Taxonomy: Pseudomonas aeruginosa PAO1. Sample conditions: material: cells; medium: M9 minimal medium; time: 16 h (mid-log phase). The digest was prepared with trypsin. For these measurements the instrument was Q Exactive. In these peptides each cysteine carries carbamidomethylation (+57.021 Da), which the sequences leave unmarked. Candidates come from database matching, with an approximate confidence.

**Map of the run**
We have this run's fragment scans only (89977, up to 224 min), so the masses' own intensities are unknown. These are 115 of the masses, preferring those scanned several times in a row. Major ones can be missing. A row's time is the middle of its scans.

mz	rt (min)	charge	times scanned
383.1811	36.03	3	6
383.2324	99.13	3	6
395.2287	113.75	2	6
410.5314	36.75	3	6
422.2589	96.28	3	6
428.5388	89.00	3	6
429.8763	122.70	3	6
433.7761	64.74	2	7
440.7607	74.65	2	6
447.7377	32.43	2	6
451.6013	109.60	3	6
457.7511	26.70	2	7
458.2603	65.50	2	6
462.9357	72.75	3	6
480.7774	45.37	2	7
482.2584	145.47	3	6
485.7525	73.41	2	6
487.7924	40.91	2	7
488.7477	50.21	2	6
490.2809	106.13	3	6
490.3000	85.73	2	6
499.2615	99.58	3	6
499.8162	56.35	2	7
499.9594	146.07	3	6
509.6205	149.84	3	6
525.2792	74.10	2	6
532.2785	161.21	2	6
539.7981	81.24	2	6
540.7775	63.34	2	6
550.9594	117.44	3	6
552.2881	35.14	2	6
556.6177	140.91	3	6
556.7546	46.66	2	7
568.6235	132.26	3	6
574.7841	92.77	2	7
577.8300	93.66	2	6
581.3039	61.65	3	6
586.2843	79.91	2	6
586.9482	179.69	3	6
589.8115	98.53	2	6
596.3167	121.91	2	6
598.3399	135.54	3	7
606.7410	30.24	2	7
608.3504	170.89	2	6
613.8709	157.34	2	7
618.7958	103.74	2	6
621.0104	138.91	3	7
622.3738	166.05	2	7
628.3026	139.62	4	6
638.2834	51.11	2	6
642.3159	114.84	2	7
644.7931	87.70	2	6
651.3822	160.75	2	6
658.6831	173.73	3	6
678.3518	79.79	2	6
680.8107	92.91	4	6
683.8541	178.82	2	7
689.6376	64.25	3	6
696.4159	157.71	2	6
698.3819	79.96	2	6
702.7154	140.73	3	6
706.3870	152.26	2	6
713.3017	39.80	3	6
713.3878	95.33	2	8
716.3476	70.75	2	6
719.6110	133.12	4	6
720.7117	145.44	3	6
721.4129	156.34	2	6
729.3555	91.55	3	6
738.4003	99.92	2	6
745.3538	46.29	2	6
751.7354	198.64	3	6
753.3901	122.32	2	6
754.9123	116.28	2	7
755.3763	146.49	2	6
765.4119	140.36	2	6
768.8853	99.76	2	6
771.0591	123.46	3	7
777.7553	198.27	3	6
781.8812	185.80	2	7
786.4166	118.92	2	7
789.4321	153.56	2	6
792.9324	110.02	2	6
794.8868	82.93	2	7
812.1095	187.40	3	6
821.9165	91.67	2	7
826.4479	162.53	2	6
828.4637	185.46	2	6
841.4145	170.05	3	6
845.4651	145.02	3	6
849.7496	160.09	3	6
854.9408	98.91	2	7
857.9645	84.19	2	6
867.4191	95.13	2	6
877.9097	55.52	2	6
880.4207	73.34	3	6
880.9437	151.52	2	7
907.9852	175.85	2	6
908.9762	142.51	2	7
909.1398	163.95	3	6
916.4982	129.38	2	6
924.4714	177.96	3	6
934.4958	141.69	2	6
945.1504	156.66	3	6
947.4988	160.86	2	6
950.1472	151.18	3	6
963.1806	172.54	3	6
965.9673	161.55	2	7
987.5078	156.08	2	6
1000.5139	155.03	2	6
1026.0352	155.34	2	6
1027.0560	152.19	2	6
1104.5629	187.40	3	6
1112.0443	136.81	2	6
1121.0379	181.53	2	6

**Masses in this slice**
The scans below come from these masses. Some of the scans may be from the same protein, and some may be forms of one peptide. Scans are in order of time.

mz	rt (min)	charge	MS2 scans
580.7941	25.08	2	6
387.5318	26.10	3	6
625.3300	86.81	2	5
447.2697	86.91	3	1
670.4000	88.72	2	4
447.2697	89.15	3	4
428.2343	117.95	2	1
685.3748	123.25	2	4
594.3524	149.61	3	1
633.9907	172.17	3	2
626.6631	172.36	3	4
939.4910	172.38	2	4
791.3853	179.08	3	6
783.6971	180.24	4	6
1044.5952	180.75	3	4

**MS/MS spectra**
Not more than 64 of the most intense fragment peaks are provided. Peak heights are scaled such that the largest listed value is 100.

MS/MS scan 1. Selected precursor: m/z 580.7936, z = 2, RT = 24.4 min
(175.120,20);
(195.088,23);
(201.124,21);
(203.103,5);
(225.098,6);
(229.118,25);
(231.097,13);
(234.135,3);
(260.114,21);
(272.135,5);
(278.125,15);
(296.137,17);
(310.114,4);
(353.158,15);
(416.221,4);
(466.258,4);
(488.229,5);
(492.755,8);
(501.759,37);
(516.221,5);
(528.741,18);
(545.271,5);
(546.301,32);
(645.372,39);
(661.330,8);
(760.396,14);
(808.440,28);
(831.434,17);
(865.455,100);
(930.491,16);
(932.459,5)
Candidates, best first: {"ASHGYVGTVNR": "99%"}
Protein: Efflux pump membrane transporter (mexF, Q9I0Y8)
Peak annotations:
175.120  y1
195.088  HG internal
201.124  TV internal
225.098  SH internal
272.135  y2-NH3
278.125  b3-H2O
296.137  b3
353.158  b4
488.229  a5
492.755  y9-H2O(2+)
501.759  y9(2+)
516.221  b5
545.271  y10(2+)
546.301  y5
645.372  y6
808.440  y7
865.455  y8

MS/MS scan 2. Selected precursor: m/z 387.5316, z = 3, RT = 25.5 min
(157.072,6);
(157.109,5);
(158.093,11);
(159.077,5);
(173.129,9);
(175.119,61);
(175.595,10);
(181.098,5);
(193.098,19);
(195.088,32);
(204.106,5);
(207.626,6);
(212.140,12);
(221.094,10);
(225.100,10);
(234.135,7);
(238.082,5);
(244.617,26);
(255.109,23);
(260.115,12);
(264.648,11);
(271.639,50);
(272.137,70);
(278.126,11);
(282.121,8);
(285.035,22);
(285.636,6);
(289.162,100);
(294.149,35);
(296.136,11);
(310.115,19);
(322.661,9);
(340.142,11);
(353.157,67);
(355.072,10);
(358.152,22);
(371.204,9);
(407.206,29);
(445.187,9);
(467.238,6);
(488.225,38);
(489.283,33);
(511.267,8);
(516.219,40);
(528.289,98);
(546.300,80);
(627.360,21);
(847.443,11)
The same neutral mass as scan 1, in a different charge state. Recurring here: that scan's b3, b4, b5, y1 and y5.
Candidates, best first: {"ASHGYVGTVNR": "99%"}
Protein: Efflux pump membrane transporter (mexF, Q9I0Y8)
Peak annotations:
157.109  y1-H2O
158.093  y1-NH3
159.077  b2
175.119  y1
193.098  GY-CO internal
195.088  HG internal
221.094  GY internal
225.100  SH internal
264.648  y5-H2O(2+)
272.137  y2-NH3
278.126  b3-H2O
282.121  SHG internal
289.162  y2
296.136  b3
353.157  b4
358.152  HGY internal
371.204  y3-NH3
488.225  a5
489.283  y4
516.219  b5
528.289  y5-H2O
546.300  y5
627.360  y6-H2O
847.443  y8-H2O

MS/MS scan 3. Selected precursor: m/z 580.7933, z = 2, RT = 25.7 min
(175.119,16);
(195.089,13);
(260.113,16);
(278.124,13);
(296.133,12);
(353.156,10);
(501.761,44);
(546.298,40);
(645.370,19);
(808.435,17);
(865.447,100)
Same precursor as scan 1. Shared peaks include scan 1's b3, b4, y1, y5, y6, y7, y8 and y9(2+).
Candidates, best first: {"ASHGYVGTVNR": "99%"}
Protein: Efflux pump membrane transporter (mexF, Q9I0Y8)
Peak annotations:
175.119  y1
195.089  HG internal
278.124  b3-H2O
296.133  b3
353.156  b4
501.761  y9(2+)
546.298  y5
645.370  y6
808.435  y7
865.447  y8

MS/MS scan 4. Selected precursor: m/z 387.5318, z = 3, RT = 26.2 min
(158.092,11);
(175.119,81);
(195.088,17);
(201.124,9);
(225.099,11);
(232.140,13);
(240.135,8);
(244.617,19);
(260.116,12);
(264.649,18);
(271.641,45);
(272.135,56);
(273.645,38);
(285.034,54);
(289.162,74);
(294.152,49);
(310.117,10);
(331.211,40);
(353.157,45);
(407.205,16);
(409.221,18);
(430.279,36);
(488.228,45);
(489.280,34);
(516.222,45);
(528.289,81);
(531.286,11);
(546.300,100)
Same precursor as scan 2. Recurring here: scan 2's b4, b5, y1, y2, y4 and y5.
Candidates, best first: {"ASHGYVGTVNR": "99%"}
Protein: Efflux pump membrane transporter (mexF, Q9I0Y8)
Peak annotations:
158.092  y1-NH3
175.119  y1
195.088  HG internal
201.124  TV internal
225.099  SH internal
264.649  y5-H2O(2+)
272.135  y2-NH3
289.162  y2
353.157  b4
488.228  a5
489.280  y4
516.222  b5
528.289  y5-H2O
546.300  y5

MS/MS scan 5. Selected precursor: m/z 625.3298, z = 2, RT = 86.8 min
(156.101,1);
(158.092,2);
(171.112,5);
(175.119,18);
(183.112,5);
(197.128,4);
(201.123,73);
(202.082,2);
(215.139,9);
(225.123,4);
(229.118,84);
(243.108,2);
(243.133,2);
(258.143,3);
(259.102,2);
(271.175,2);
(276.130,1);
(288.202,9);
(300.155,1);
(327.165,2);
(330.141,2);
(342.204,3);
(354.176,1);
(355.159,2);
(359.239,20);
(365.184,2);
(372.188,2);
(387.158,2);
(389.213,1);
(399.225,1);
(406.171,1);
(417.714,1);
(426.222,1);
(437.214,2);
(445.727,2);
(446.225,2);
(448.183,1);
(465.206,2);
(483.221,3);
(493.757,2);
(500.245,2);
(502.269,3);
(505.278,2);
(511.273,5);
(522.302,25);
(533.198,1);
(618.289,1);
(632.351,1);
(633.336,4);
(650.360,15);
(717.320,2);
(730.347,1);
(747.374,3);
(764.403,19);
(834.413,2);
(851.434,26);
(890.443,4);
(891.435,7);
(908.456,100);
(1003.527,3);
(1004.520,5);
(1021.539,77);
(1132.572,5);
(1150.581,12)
Candidates, best first: {"VELGSNQYALR": "99%"}
Protein: Efflux pump membrane transporter (mexF, Q9I0Y8)
Peak annotations:
158.092  y1-NH3
171.112  LG internal
175.119  y1
201.123  a2
202.082  SN internal
215.139  EL-CO internal
225.123  EL-H2O internal
229.118  b2
243.108  NQ internal
243.133  EL internal
258.143  LGS internal
259.102  GSN internal
271.175  y2-NH3
288.202  y2
300.155  ELG internal
330.141  SNQ internal
342.204  b3
359.239  y3
372.188  LGSN internal
387.158  GSNQ internal
399.225  b4
406.171  NQY internal
426.222  y7(2+)
445.727  y8-H2O(2+)
502.269  y9-H2O(2+)
505.278  y4-NH3
511.273  y9(2+)
522.302  y4
633.336  y5-NH3
650.360  y5
747.374  y6-NH3
764.403  y6
834.413  y7-NH3
851.434  y7
890.443  y8-H2O
908.456  y8
1003.527  y9-H2O
1004.520  y9-NH3
1021.539  y9
1132.572  y10-H2O
1150.581  y10

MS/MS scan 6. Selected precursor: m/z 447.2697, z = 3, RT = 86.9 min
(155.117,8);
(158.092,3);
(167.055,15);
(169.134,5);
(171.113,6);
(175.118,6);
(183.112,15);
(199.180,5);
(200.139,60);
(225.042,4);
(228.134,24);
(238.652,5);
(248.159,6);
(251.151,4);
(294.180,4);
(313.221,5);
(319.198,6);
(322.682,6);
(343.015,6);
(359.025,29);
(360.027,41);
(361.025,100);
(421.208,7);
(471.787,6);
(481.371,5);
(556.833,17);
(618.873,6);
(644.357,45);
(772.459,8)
Candidates, best first: {"NIGLGLKPVEATK": "99%"}
Protein: Efflux pump membrane transporter (mexF, Q9I0Y8)
Peak annotations:
200.139  a2
228.134  b2
248.159  y2
319.198  y3
322.682  y6(2+)
471.787  y9(2+)
556.833  y11(2+)
644.357  y6
772.459  y7

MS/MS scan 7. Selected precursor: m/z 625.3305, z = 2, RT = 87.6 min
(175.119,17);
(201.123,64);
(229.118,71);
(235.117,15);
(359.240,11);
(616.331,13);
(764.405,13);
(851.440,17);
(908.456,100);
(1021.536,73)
The same precursor as scan 5. Shared peaks include that scan's b2, y1, y3, y6, y7, y8 and y9.
Candidates, best first: {"VELGSNQYALR": "99%"}
Protein: Efflux pump membrane transporter (mexF, Q9I0Y8)
Peak annotations:
175.119  y1
201.123  a2
229.118  b2
359.240  y3
616.331  parent-H2O(2+)
764.405  y6
851.440  y7
908.456  y8
1021.536  y9

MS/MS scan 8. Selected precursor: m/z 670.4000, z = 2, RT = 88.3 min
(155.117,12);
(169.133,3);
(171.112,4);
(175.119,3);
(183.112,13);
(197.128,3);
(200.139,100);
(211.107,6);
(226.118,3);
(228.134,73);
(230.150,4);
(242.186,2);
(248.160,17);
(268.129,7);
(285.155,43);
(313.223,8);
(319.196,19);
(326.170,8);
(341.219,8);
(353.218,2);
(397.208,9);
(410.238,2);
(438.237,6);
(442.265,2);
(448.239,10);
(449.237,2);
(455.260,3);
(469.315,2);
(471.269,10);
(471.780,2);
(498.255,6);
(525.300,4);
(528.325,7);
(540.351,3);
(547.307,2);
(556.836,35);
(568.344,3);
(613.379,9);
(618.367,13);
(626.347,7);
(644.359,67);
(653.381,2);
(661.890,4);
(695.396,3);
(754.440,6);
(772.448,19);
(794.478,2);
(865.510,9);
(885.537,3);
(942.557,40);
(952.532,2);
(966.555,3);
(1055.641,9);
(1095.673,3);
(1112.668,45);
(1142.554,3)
Same neutral mass as scan 6, in a different charge state. Recurring here: scan 6's b2, y2, y3, y6, y7, y9(2+) and y11(2+).
Candidates, best first: {"NIGLGLKPVEATK": "99%"}
Protein: Efflux pump membrane transporter (mexF, Q9I0Y8)
Peak annotations:
169.133  PV-CO internal
171.112  IG internal
197.128  PV internal
200.139  a2
211.107  b2-NH3
228.134  b2
230.150  y2-H2O
242.186  LK internal
248.160  y2
268.129  b3-NH3
285.155  b3
319.196  y3
326.170  PVE internal
341.219  IGLG internal
397.208  PVEA internal
438.237  b5-NH3
448.239  y4
455.260  b5
471.780  y9(2+)
498.255  PVEAT internal
528.325  y10(2+)
540.351  a6
547.307  y5
556.836  y11(2+)
568.344  b6
613.379  y12(2+)
626.347  y6-H2O
644.359  y6
661.890  parent-NH3(2+)
754.440  y7-H2O
772.448  y7
885.537  y8
942.557  y9
1055.641  y10
1112.668  y11

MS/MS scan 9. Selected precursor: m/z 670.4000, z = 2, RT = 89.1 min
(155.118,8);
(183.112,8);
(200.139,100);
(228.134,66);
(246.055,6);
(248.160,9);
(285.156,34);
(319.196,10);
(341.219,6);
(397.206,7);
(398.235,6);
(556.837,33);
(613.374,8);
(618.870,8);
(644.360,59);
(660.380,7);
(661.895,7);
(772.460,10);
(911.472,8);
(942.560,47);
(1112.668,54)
The same precursor as scan 8. The peaks in common include that scan's y2, y3, y6, y7, y9, y11, y11(2+) and y12(2+).
Candidates, best first: {"NIGLGLKPVEATK": "99%"}
Protein: Efflux pump membrane transporter (mexF, Q9I0Y8)
Peak annotations:
200.139  a2
228.134  b2
248.160  y2
285.156  b3
319.196  y3
341.219  IGLG internal
397.206  PVEA internal
398.235  b4
556.837  y11(2+)
613.374  y12(2+)
644.360  y6
661.895  parent-NH3(2+)
772.460  y7
942.560  y9
1112.668  y11

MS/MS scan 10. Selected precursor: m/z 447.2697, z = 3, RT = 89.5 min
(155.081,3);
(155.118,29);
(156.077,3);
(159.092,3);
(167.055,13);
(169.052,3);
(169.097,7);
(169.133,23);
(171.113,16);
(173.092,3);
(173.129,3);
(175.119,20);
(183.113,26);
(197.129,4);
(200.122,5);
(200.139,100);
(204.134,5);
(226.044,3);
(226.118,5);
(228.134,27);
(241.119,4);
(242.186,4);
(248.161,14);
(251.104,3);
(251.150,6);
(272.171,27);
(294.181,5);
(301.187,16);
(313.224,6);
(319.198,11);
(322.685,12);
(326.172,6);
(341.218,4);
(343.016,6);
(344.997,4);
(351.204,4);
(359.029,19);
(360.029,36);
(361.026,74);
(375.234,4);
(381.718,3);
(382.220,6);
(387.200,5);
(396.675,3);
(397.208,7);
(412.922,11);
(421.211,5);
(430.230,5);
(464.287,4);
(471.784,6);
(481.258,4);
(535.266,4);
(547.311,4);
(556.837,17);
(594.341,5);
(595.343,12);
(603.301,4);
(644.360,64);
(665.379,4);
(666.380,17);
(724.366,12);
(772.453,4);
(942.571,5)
The same precursor as scan 6, but 3 min later. Recurring here: that scan's b2, y2, y3, y6, y6(2+), y7, y9(2+) and y11(2+).
Candidates, best first: {"NIGLGLKPVEATK": "99%"}
Protein: Efflux pump membrane transporter (mexF, Q9I0Y8)
Peak annotations:
200.139  a2
228.134  b2
248.161  y2
301.187  y3-H2O
319.198  y3
322.685  y6(2+)
326.172  PVE internal
341.218  IGLG internal
397.208  PVEA internal
430.230  y4-H2O
471.784  y9(2+)
547.311  y5
556.837  y11(2+)
644.360  y6
772.453  y7
942.571  y9

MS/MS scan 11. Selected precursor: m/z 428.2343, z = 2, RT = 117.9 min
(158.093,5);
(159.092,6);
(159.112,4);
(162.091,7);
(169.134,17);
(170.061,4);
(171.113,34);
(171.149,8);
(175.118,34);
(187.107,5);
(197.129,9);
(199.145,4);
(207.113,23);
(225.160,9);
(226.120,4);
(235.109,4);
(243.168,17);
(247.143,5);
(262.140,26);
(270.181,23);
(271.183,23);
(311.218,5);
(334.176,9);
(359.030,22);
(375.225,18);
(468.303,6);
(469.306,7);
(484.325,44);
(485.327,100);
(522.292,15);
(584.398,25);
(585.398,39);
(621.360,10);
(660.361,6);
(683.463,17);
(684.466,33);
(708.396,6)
Candidates, best first: {"FSVFLDK": "99%"}
Protein: Efflux pump membrane transporter (mexF, Q9I0Y8)
Peak annotations:
207.113  a2
235.109  b2
262.140  y2
334.176  b3
375.225  y3
522.292  y4
621.360  y5
708.396  y6

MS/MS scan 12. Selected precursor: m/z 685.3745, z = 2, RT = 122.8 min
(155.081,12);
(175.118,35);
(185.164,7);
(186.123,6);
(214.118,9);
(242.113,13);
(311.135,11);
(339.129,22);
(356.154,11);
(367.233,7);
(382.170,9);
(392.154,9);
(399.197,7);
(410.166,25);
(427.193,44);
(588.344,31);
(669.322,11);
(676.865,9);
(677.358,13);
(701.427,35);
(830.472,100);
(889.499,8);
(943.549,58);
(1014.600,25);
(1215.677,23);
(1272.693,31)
Candidates, best first: {"PGSNAIEISNLVR": "99%"}
Protein: Efflux pump membrane transporter (mexF, Q9I0Y8)
Peak annotations:
155.081  b2
175.118  y1
214.118  a3
242.113  b3
339.129  b4-NH3
356.154  b4
399.197  a5
410.166  b5-NH3
427.193  b5
588.344  y5
669.322  b7
676.865  parent-NH3(2+)
701.427  y6
830.472  y7
943.549  y8
1014.600  y9
1215.677  y11
1272.693  y12

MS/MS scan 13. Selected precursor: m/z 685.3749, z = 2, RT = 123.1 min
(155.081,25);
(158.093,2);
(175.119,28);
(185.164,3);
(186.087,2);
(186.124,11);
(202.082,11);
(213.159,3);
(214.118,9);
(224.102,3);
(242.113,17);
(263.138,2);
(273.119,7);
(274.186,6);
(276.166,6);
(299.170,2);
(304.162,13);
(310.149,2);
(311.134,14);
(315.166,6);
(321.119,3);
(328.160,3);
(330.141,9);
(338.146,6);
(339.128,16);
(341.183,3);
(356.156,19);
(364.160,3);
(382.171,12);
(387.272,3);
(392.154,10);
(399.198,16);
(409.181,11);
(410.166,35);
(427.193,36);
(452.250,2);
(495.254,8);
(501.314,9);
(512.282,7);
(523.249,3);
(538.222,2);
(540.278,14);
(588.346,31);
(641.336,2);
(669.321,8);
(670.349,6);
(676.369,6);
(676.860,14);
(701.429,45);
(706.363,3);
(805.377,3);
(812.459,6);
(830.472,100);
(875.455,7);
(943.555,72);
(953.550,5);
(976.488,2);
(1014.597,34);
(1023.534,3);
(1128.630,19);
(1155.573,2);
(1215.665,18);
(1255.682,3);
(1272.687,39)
The same precursor as scan 12 and at about the same time. Recurring here: scan 12's y1, y5, y6, y7, y8, y9, y11 and y12.
Candidates, best first: {"PGSNAIEISNLVR": "99%"}
Protein: Efflux pump membrane transporter (mexF, Q9I0Y8)
Peak annotations:
155.081  b2
158.093  y1-NH3
175.119  y1
185.164  LV-CO internal
186.087  NA internal
202.082  SN internal
213.159  LV internal
214.118  a3
224.102  b3-H2O
242.113  b3
273.119  SNA internal
274.186  y2
299.170  NAI internal
315.166  ISN internal
328.160  a4
330.141  GSNA internal
338.146  b4-H2O
339.128  b4-NH3
356.156  b4
387.272  y3
399.198  a5
409.181  b5-H2O
410.166  b5-NH3
427.193  b5
501.314  y4
512.282  a6
523.249  b6-NH3
540.278  b6
588.346  y5
669.321  b7
676.369  parent-H2O(2+)
676.860  parent-NH3(2+)
701.429  y6
812.459  y7-H2O
830.472  y7
943.555  y8
1014.597  y9
1128.630  y10
1215.665  y11
1272.687  y12

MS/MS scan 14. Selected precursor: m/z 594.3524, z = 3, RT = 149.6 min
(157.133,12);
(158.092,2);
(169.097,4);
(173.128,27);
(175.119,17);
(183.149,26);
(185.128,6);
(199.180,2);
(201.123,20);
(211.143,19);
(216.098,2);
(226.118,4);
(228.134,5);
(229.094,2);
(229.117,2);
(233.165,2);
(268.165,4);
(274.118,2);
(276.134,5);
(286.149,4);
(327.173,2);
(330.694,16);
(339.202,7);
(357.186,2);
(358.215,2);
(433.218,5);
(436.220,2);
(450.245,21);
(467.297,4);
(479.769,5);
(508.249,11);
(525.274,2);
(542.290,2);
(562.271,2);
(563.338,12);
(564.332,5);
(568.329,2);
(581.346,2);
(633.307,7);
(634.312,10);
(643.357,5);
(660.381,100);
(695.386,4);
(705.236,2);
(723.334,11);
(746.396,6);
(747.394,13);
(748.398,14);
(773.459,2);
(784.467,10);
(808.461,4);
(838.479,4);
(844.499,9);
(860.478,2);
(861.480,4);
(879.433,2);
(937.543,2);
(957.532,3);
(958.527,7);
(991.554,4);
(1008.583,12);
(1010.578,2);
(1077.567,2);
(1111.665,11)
Candidates, best first: {"SLLNNKPAVAIPIFQR": "99%"}
Protein: Efflux pump membrane transporter (mexF, Q9I0Y8)
Peak annotations:
157.133  AI-CO internal
158.092  y1-NH3
169.097  PA internal
173.128  a2
175.119  y1
183.149  IP-CO internal
185.128  AI internal
201.123  b2
211.143  IP internal
228.134  LN internal
229.094  NN internal
268.165  PAV internal
276.134  FQ internal
286.149  y2-NH3
330.694  y5(2+)
339.202  PAVA internal
357.186  NNK internal
433.218  y3-NH3
450.245  y3
542.290  b5
643.357  y5-NH3
660.381  y5
773.459  y6
838.479  b8
844.499  y7
937.543  b9
991.554  b10-NH3
1008.583  b10
1111.665  y10

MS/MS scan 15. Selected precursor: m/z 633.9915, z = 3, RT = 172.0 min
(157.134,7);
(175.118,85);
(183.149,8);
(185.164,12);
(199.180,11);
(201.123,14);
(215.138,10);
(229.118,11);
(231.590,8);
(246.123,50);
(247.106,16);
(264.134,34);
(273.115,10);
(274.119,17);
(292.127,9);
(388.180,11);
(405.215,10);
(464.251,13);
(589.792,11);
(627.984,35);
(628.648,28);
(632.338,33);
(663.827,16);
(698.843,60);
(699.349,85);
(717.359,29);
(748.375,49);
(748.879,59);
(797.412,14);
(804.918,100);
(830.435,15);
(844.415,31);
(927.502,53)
Candidates, best first: {"QYLVAFAQLPDAASLDR plus a sodium ion in place of a proton (+21.982 Da), site not determined": "30%"}
Protein: Efflux pump membrane transporter (mexF, Q9I0Y8), if the peptide is right
Peak annotations:
175.118  y1
201.123  SL internal
229.118  LD internal
264.134  a2
273.115  y2-NH3
274.119  b2-H2O
292.127  b2
388.180  b3-NH3
405.215  b3
589.792  y11(2+)
627.984  parent-H2O(3+)
632.338  y6
698.843  y13(2+)
699.349  y13(2+) isotope
748.375  y14(2+)
748.879  y14(2+) isotope
804.918  y15(2+)

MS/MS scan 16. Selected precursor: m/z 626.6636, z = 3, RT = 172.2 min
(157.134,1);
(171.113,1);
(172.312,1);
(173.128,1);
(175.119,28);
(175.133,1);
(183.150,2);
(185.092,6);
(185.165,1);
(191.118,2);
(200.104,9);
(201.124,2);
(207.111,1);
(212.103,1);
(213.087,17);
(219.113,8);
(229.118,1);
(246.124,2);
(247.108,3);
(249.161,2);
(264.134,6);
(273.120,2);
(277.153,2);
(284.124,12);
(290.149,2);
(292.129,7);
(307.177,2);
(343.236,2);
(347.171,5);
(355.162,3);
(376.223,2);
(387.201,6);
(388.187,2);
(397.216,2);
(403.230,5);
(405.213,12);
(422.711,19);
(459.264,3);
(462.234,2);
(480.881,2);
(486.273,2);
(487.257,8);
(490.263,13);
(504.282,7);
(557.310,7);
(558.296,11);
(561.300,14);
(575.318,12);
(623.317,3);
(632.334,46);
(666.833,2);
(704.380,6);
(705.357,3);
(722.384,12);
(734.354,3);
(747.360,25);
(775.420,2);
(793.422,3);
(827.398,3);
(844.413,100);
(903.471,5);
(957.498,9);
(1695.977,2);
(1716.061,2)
Candidates, best first: {"QYLVAFAQLPDAASLDR": "99%"}
Protein: Efflux pump membrane transporter (mexF, Q9I0Y8)
Peak annotations:
171.113  VA internal
173.128  SL-CO internal
175.119  y1
185.092  PD-CO internal
191.118  AF-CO internal
200.104  AQ internal
201.124  SL internal
213.087  PD internal
219.113  AF internal
229.118  LD internal
249.161  YL-CO internal
264.134  a2
273.120  y2-NH3
277.153  YL internal
284.124  PDA internal
290.149  y2
292.129  b2
347.171  FAQ internal
355.162  PDAA internal
376.223  YLV internal
387.201  b3-H2O
388.187  b3-NH3
403.230  y3
405.213  b3
422.711  y8(2+)
486.273  b4-H2O
487.257  b4-NH3
490.263  y4
504.282  b4
557.310  b5-H2O
558.296  b5-NH3
561.300  y5
575.318  b5
632.334  y6
704.380  b6-H2O
705.357  b6-NH3
722.384  b6
747.360  y7
775.420  b7-H2O
793.422  b7
844.413  y8
903.471  b8-H2O
957.498  y9

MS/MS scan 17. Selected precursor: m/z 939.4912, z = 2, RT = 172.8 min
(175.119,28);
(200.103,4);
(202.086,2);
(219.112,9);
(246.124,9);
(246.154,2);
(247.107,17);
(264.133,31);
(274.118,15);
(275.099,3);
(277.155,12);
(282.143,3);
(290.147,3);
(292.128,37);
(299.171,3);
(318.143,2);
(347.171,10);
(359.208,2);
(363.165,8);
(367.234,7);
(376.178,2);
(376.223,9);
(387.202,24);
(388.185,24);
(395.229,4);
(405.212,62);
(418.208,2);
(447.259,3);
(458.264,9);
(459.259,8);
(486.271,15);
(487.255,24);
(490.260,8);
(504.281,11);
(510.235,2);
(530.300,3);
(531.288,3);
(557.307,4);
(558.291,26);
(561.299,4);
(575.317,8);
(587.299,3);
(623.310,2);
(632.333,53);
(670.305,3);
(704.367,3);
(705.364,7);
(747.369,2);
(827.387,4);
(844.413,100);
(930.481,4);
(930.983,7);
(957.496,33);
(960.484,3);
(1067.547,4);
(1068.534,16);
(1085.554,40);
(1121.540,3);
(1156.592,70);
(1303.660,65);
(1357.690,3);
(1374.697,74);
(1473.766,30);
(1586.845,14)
The same neutral mass as scan 16, in a different charge state. Recurring here: that scan's b5, y1, y2, y4, y5, y6, y8 and y9.
Candidates, best first: {"QYLVAFAQLPDAASLDR": "99%"}
Protein: Efflux pump membrane transporter (mexF, Q9I0Y8)
Peak annotations:
175.119  y1
200.103  AQ internal
219.112  AF internal
264.133  a2
274.118  b2-H2O
275.099  b2-NH3
277.155  YL internal
290.147  y2
292.128  b2
347.171  FAQ internal
376.223  YLV internal
387.202  b3-H2O
388.185  b3-NH3
405.212  b3
418.208  AFAQ internal
447.259  YLVA internal
486.271  b4-H2O
487.255  b4-NH3
490.260  y4
504.281  b4
557.307  b5-H2O
558.291  b5-NH3
561.299  y5
575.317  b5
632.333  y6
705.364  b6-NH3
827.387  y8-NH3
844.413  y8
930.481  parent-H2O(2+)
930.983  parent-NH3(2+)
957.496  y9
1067.547  y10-H2O
1068.534  y10-NH3
1085.554  y10
1156.592  y11
1303.660  y12
1374.697  y13
1473.766  y14
1586.845  y15

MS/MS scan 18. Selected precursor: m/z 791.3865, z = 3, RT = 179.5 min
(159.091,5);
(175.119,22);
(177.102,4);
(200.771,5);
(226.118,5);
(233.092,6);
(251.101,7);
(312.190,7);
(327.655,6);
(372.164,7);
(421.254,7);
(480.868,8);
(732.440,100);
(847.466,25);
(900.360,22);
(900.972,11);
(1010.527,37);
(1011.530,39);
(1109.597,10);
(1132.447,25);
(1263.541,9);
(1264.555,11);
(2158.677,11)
Candidates, best first: {"HSFPQGMDYSIVYDPTIFVR": "90%"}
Protein: Efflux pump membrane transporter (mexF, Q9I0Y8)
Peak annotations:
175.119  y1
226.118  PQ internal
233.092  YS-H2O internal
251.101  YS internal
312.190  PTI internal
327.655  b6(2+)
372.164  b3
421.254  y3
732.440  y6
847.466  y7
900.360  b8
1010.527  y8
1011.530  y8 isotope
1109.597  y9
1132.447  b10-H2O
1263.541  b11
1264.555  b11 isotope

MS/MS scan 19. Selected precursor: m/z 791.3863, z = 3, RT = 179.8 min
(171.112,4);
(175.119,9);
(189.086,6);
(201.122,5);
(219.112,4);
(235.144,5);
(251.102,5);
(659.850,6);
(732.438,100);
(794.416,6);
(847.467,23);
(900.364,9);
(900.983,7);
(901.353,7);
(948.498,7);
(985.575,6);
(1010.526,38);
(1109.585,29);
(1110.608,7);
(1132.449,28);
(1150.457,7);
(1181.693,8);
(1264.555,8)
Same precursor as scan 18 and at about the same time. Shared peaks include scan 18's b8, y1, y6, y7, y8 and y9.
Candidates, best first: {"HSFPQGMDYSIVYDPTIFVR": "90%"}
Protein: Efflux pump membrane transporter (mexF, Q9I0Y8)
Peak annotations:
175.119  y1
201.122  SI internal
251.102  YS internal
732.438  y6
847.467  y7
900.364  b8
1010.526  y8
1109.585  y9
1132.449  b10-H2O
1150.457  b10

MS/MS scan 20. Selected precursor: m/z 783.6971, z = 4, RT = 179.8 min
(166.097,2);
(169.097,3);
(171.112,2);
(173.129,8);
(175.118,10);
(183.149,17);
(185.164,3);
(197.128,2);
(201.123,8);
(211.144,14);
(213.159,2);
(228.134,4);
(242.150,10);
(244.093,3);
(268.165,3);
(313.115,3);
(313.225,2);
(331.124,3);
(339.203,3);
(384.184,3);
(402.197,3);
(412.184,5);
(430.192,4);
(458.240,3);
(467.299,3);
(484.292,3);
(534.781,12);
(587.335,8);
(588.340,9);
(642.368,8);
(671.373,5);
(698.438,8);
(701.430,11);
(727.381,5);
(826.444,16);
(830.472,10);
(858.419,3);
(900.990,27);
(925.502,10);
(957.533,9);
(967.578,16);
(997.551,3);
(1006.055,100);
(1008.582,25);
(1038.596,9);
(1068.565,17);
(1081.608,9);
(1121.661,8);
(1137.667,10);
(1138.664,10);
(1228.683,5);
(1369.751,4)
Against scan 14, this peptide measures about 1350.72 Da heavier. Recurring here: that scan's b2, b10 and y1. Moved by the same mass, divided by the ion's charge: that scan's y5(2+) to 1006.055 (y18(2+) here).
Candidates, best first: {"SLLNNKPAVAIPIFQRPGSNAIEISNLVR": "90%"}
Protein: Efflux pump membrane transporter (mexF, Q9I0Y8)
Peak annotations:
169.097  PA internal
171.112  AV internal
173.129  a2
175.118  y1
183.149  IP-CO internal
185.164  LV-CO internal
201.123  b2
211.144  IP internal
213.159  LV internal
228.134  LN internal
242.150  AVA internal
268.165  PAV internal
339.203  PAVA internal
484.292  y4-NH3
588.340  y5
642.368  PIFQR internal
701.430  y6
830.472  y7
900.990  y16(2+)
957.533  y17(2+)
1006.055  y18(2+)
1008.582  b10
1121.661  b11
1369.751  y13

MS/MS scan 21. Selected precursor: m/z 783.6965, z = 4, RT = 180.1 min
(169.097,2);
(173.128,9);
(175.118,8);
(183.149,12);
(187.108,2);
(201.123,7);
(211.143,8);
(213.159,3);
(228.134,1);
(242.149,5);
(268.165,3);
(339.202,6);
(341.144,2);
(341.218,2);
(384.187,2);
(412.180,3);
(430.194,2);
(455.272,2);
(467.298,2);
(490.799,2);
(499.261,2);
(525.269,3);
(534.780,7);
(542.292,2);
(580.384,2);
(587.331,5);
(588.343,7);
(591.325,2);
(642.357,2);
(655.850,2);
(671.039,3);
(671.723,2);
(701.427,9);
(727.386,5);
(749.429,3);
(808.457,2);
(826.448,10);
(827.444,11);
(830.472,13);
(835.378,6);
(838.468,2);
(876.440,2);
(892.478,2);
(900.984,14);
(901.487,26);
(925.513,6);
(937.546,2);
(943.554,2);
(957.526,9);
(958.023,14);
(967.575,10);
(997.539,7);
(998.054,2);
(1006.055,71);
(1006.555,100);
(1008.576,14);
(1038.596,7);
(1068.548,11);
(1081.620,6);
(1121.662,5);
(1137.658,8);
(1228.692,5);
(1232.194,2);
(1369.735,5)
Same precursor as scan 20 and at about the same time. Shared peaks include scan 20's y1, y5, y6, y7, y13, y16(2+), y17(2+) and y18(2+).
Candidates, best first: {"SLLNNKPAVAIPIFQRPGSNAIEISNLVR": "99%"}
Protein: Efflux pump membrane transporter (mexF, Q9I0Y8)
Peak annotations:
169.097  PA internal
173.128  a2
175.118  y1
183.149  IP-CO internal
201.123  b2
211.143  IP internal
213.159  LV internal
228.134  LN internal
242.149  AVA internal
268.165  PAV internal
339.202  PAVA internal
341.218  LLN internal
525.269  b5-NH3
542.292  b5
588.343  y5
671.039  y18(3+)
701.427  y6
749.429  b7-H2O
827.444  y15(2+)
830.472  y7
838.468  b8
892.478  y16-NH3(2+)
900.984  y16(2+)
901.487  y16(2+) isotope
937.546  b9
943.554  y8
957.526  y17(2+)
958.023  y17(2+) isotope
997.539  y18-NH3(2+)
1006.055  y18(2+)
1006.555  y18(2+) isotope
1008.576  b10
1121.662  b11
1369.735  y13

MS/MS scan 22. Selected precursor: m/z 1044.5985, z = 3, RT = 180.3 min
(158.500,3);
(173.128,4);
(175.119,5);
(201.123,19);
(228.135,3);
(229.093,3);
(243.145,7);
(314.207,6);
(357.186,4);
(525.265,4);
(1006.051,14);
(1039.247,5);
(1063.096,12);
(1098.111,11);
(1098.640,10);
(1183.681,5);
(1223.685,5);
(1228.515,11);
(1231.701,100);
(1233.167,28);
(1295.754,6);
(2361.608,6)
The same neutral mass as scan 20, at another charge and at about the same time. Recurring here: that scan's b2, y1 and y18(2+).
Candidates, best first: {"SLLNNKPAVAIPIFQRPGSNAIEISNLVR": "90%"}
Protein: Efflux pump membrane transporter (mexF, Q9I0Y8)
Peak annotations:
173.128  a2
175.119  y1
201.123  b2
228.135  LN internal
229.093  NN internal
243.145  NK internal
314.207  b3
357.186  NNK internal
525.265  b5-NH3
1006.051  y18(2+)
1098.111  y20(2+)
1231.701  y23(2+)
1295.754  y24(2+)

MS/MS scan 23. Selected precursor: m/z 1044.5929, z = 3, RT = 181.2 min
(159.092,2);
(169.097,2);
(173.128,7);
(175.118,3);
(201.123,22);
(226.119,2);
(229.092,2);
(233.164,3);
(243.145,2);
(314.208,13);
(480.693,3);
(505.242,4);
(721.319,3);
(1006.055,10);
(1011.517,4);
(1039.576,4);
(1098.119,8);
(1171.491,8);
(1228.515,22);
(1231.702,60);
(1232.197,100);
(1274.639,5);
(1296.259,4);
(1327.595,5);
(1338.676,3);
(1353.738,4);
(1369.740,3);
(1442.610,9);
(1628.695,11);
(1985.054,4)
The same neutral mass as scan 21, at another charge. The peaks in common include that scan's b2, y1, y13 and y18(2+).
Candidates, best first: {"SLLNNKPAVAIPIFQRPGSNAIEISNLVR": "90%"}
Protein: Efflux pump membrane transporter (mexF, Q9I0Y8)
Peak annotations:
173.128  a2
175.118  y1
201.123  b2
314.208  b3
1006.055  y18(2+)
1098.119  y20(2+)
1231.702  y23(2+)
1232.197  y23(2+) isotope
1369.740  y13

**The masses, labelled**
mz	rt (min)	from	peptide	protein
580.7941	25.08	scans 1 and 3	ASHGYVGTVNR	mexF
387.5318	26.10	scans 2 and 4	ASHGYVGTVNR	mexF
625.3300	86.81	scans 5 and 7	VELGSNQYALR	mexF
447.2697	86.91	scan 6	NIGLGLKPVEATK	mexF
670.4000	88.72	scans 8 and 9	NIGLGLKPVEATK	mexF
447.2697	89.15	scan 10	NIGLGLKPVEATK	mexF
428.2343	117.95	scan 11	FSVFLDK	mexF
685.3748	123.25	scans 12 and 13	PGSNAIEISNLVR	mexF
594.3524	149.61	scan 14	SLLNNKPAVAIPIFQR	mexF
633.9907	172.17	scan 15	QYLVAFAQLPDAASLDR, carrying a sodium ion in place of a proton (+21.982 Da) at an undetermined site (only a guess)	mexF, if the peptide is right
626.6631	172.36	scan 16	QYLVAFAQLPDAASLDR	mexF
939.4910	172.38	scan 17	QYLVAFAQLPDAASLDR	mexF
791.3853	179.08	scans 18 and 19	HSFPQGMDYSIVYDPTIFVR	mexF
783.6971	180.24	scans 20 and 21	SLLNNKPAVAIPIFQRPGSNAIEISNLVR	mexF
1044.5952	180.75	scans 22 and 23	SLLNNKPAVAIPIFQRPGSNAIEISNLVR	mexF

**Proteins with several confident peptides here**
- Scans 1, 2, 3, 4, 5, 6, 7, 8, 9, 10, 11, 12, 13, 14, 16, 17, 18, 19, 20, 21, 22 and 23: 9 peptides of Efflux pump membrane transporter (mexF, Q9I0Y8). These scans cover residues 271-310, 318-337, 422-434, 509-515, 532-542 and 579-595 of its 1062 residues. Scan 15 may belong here too.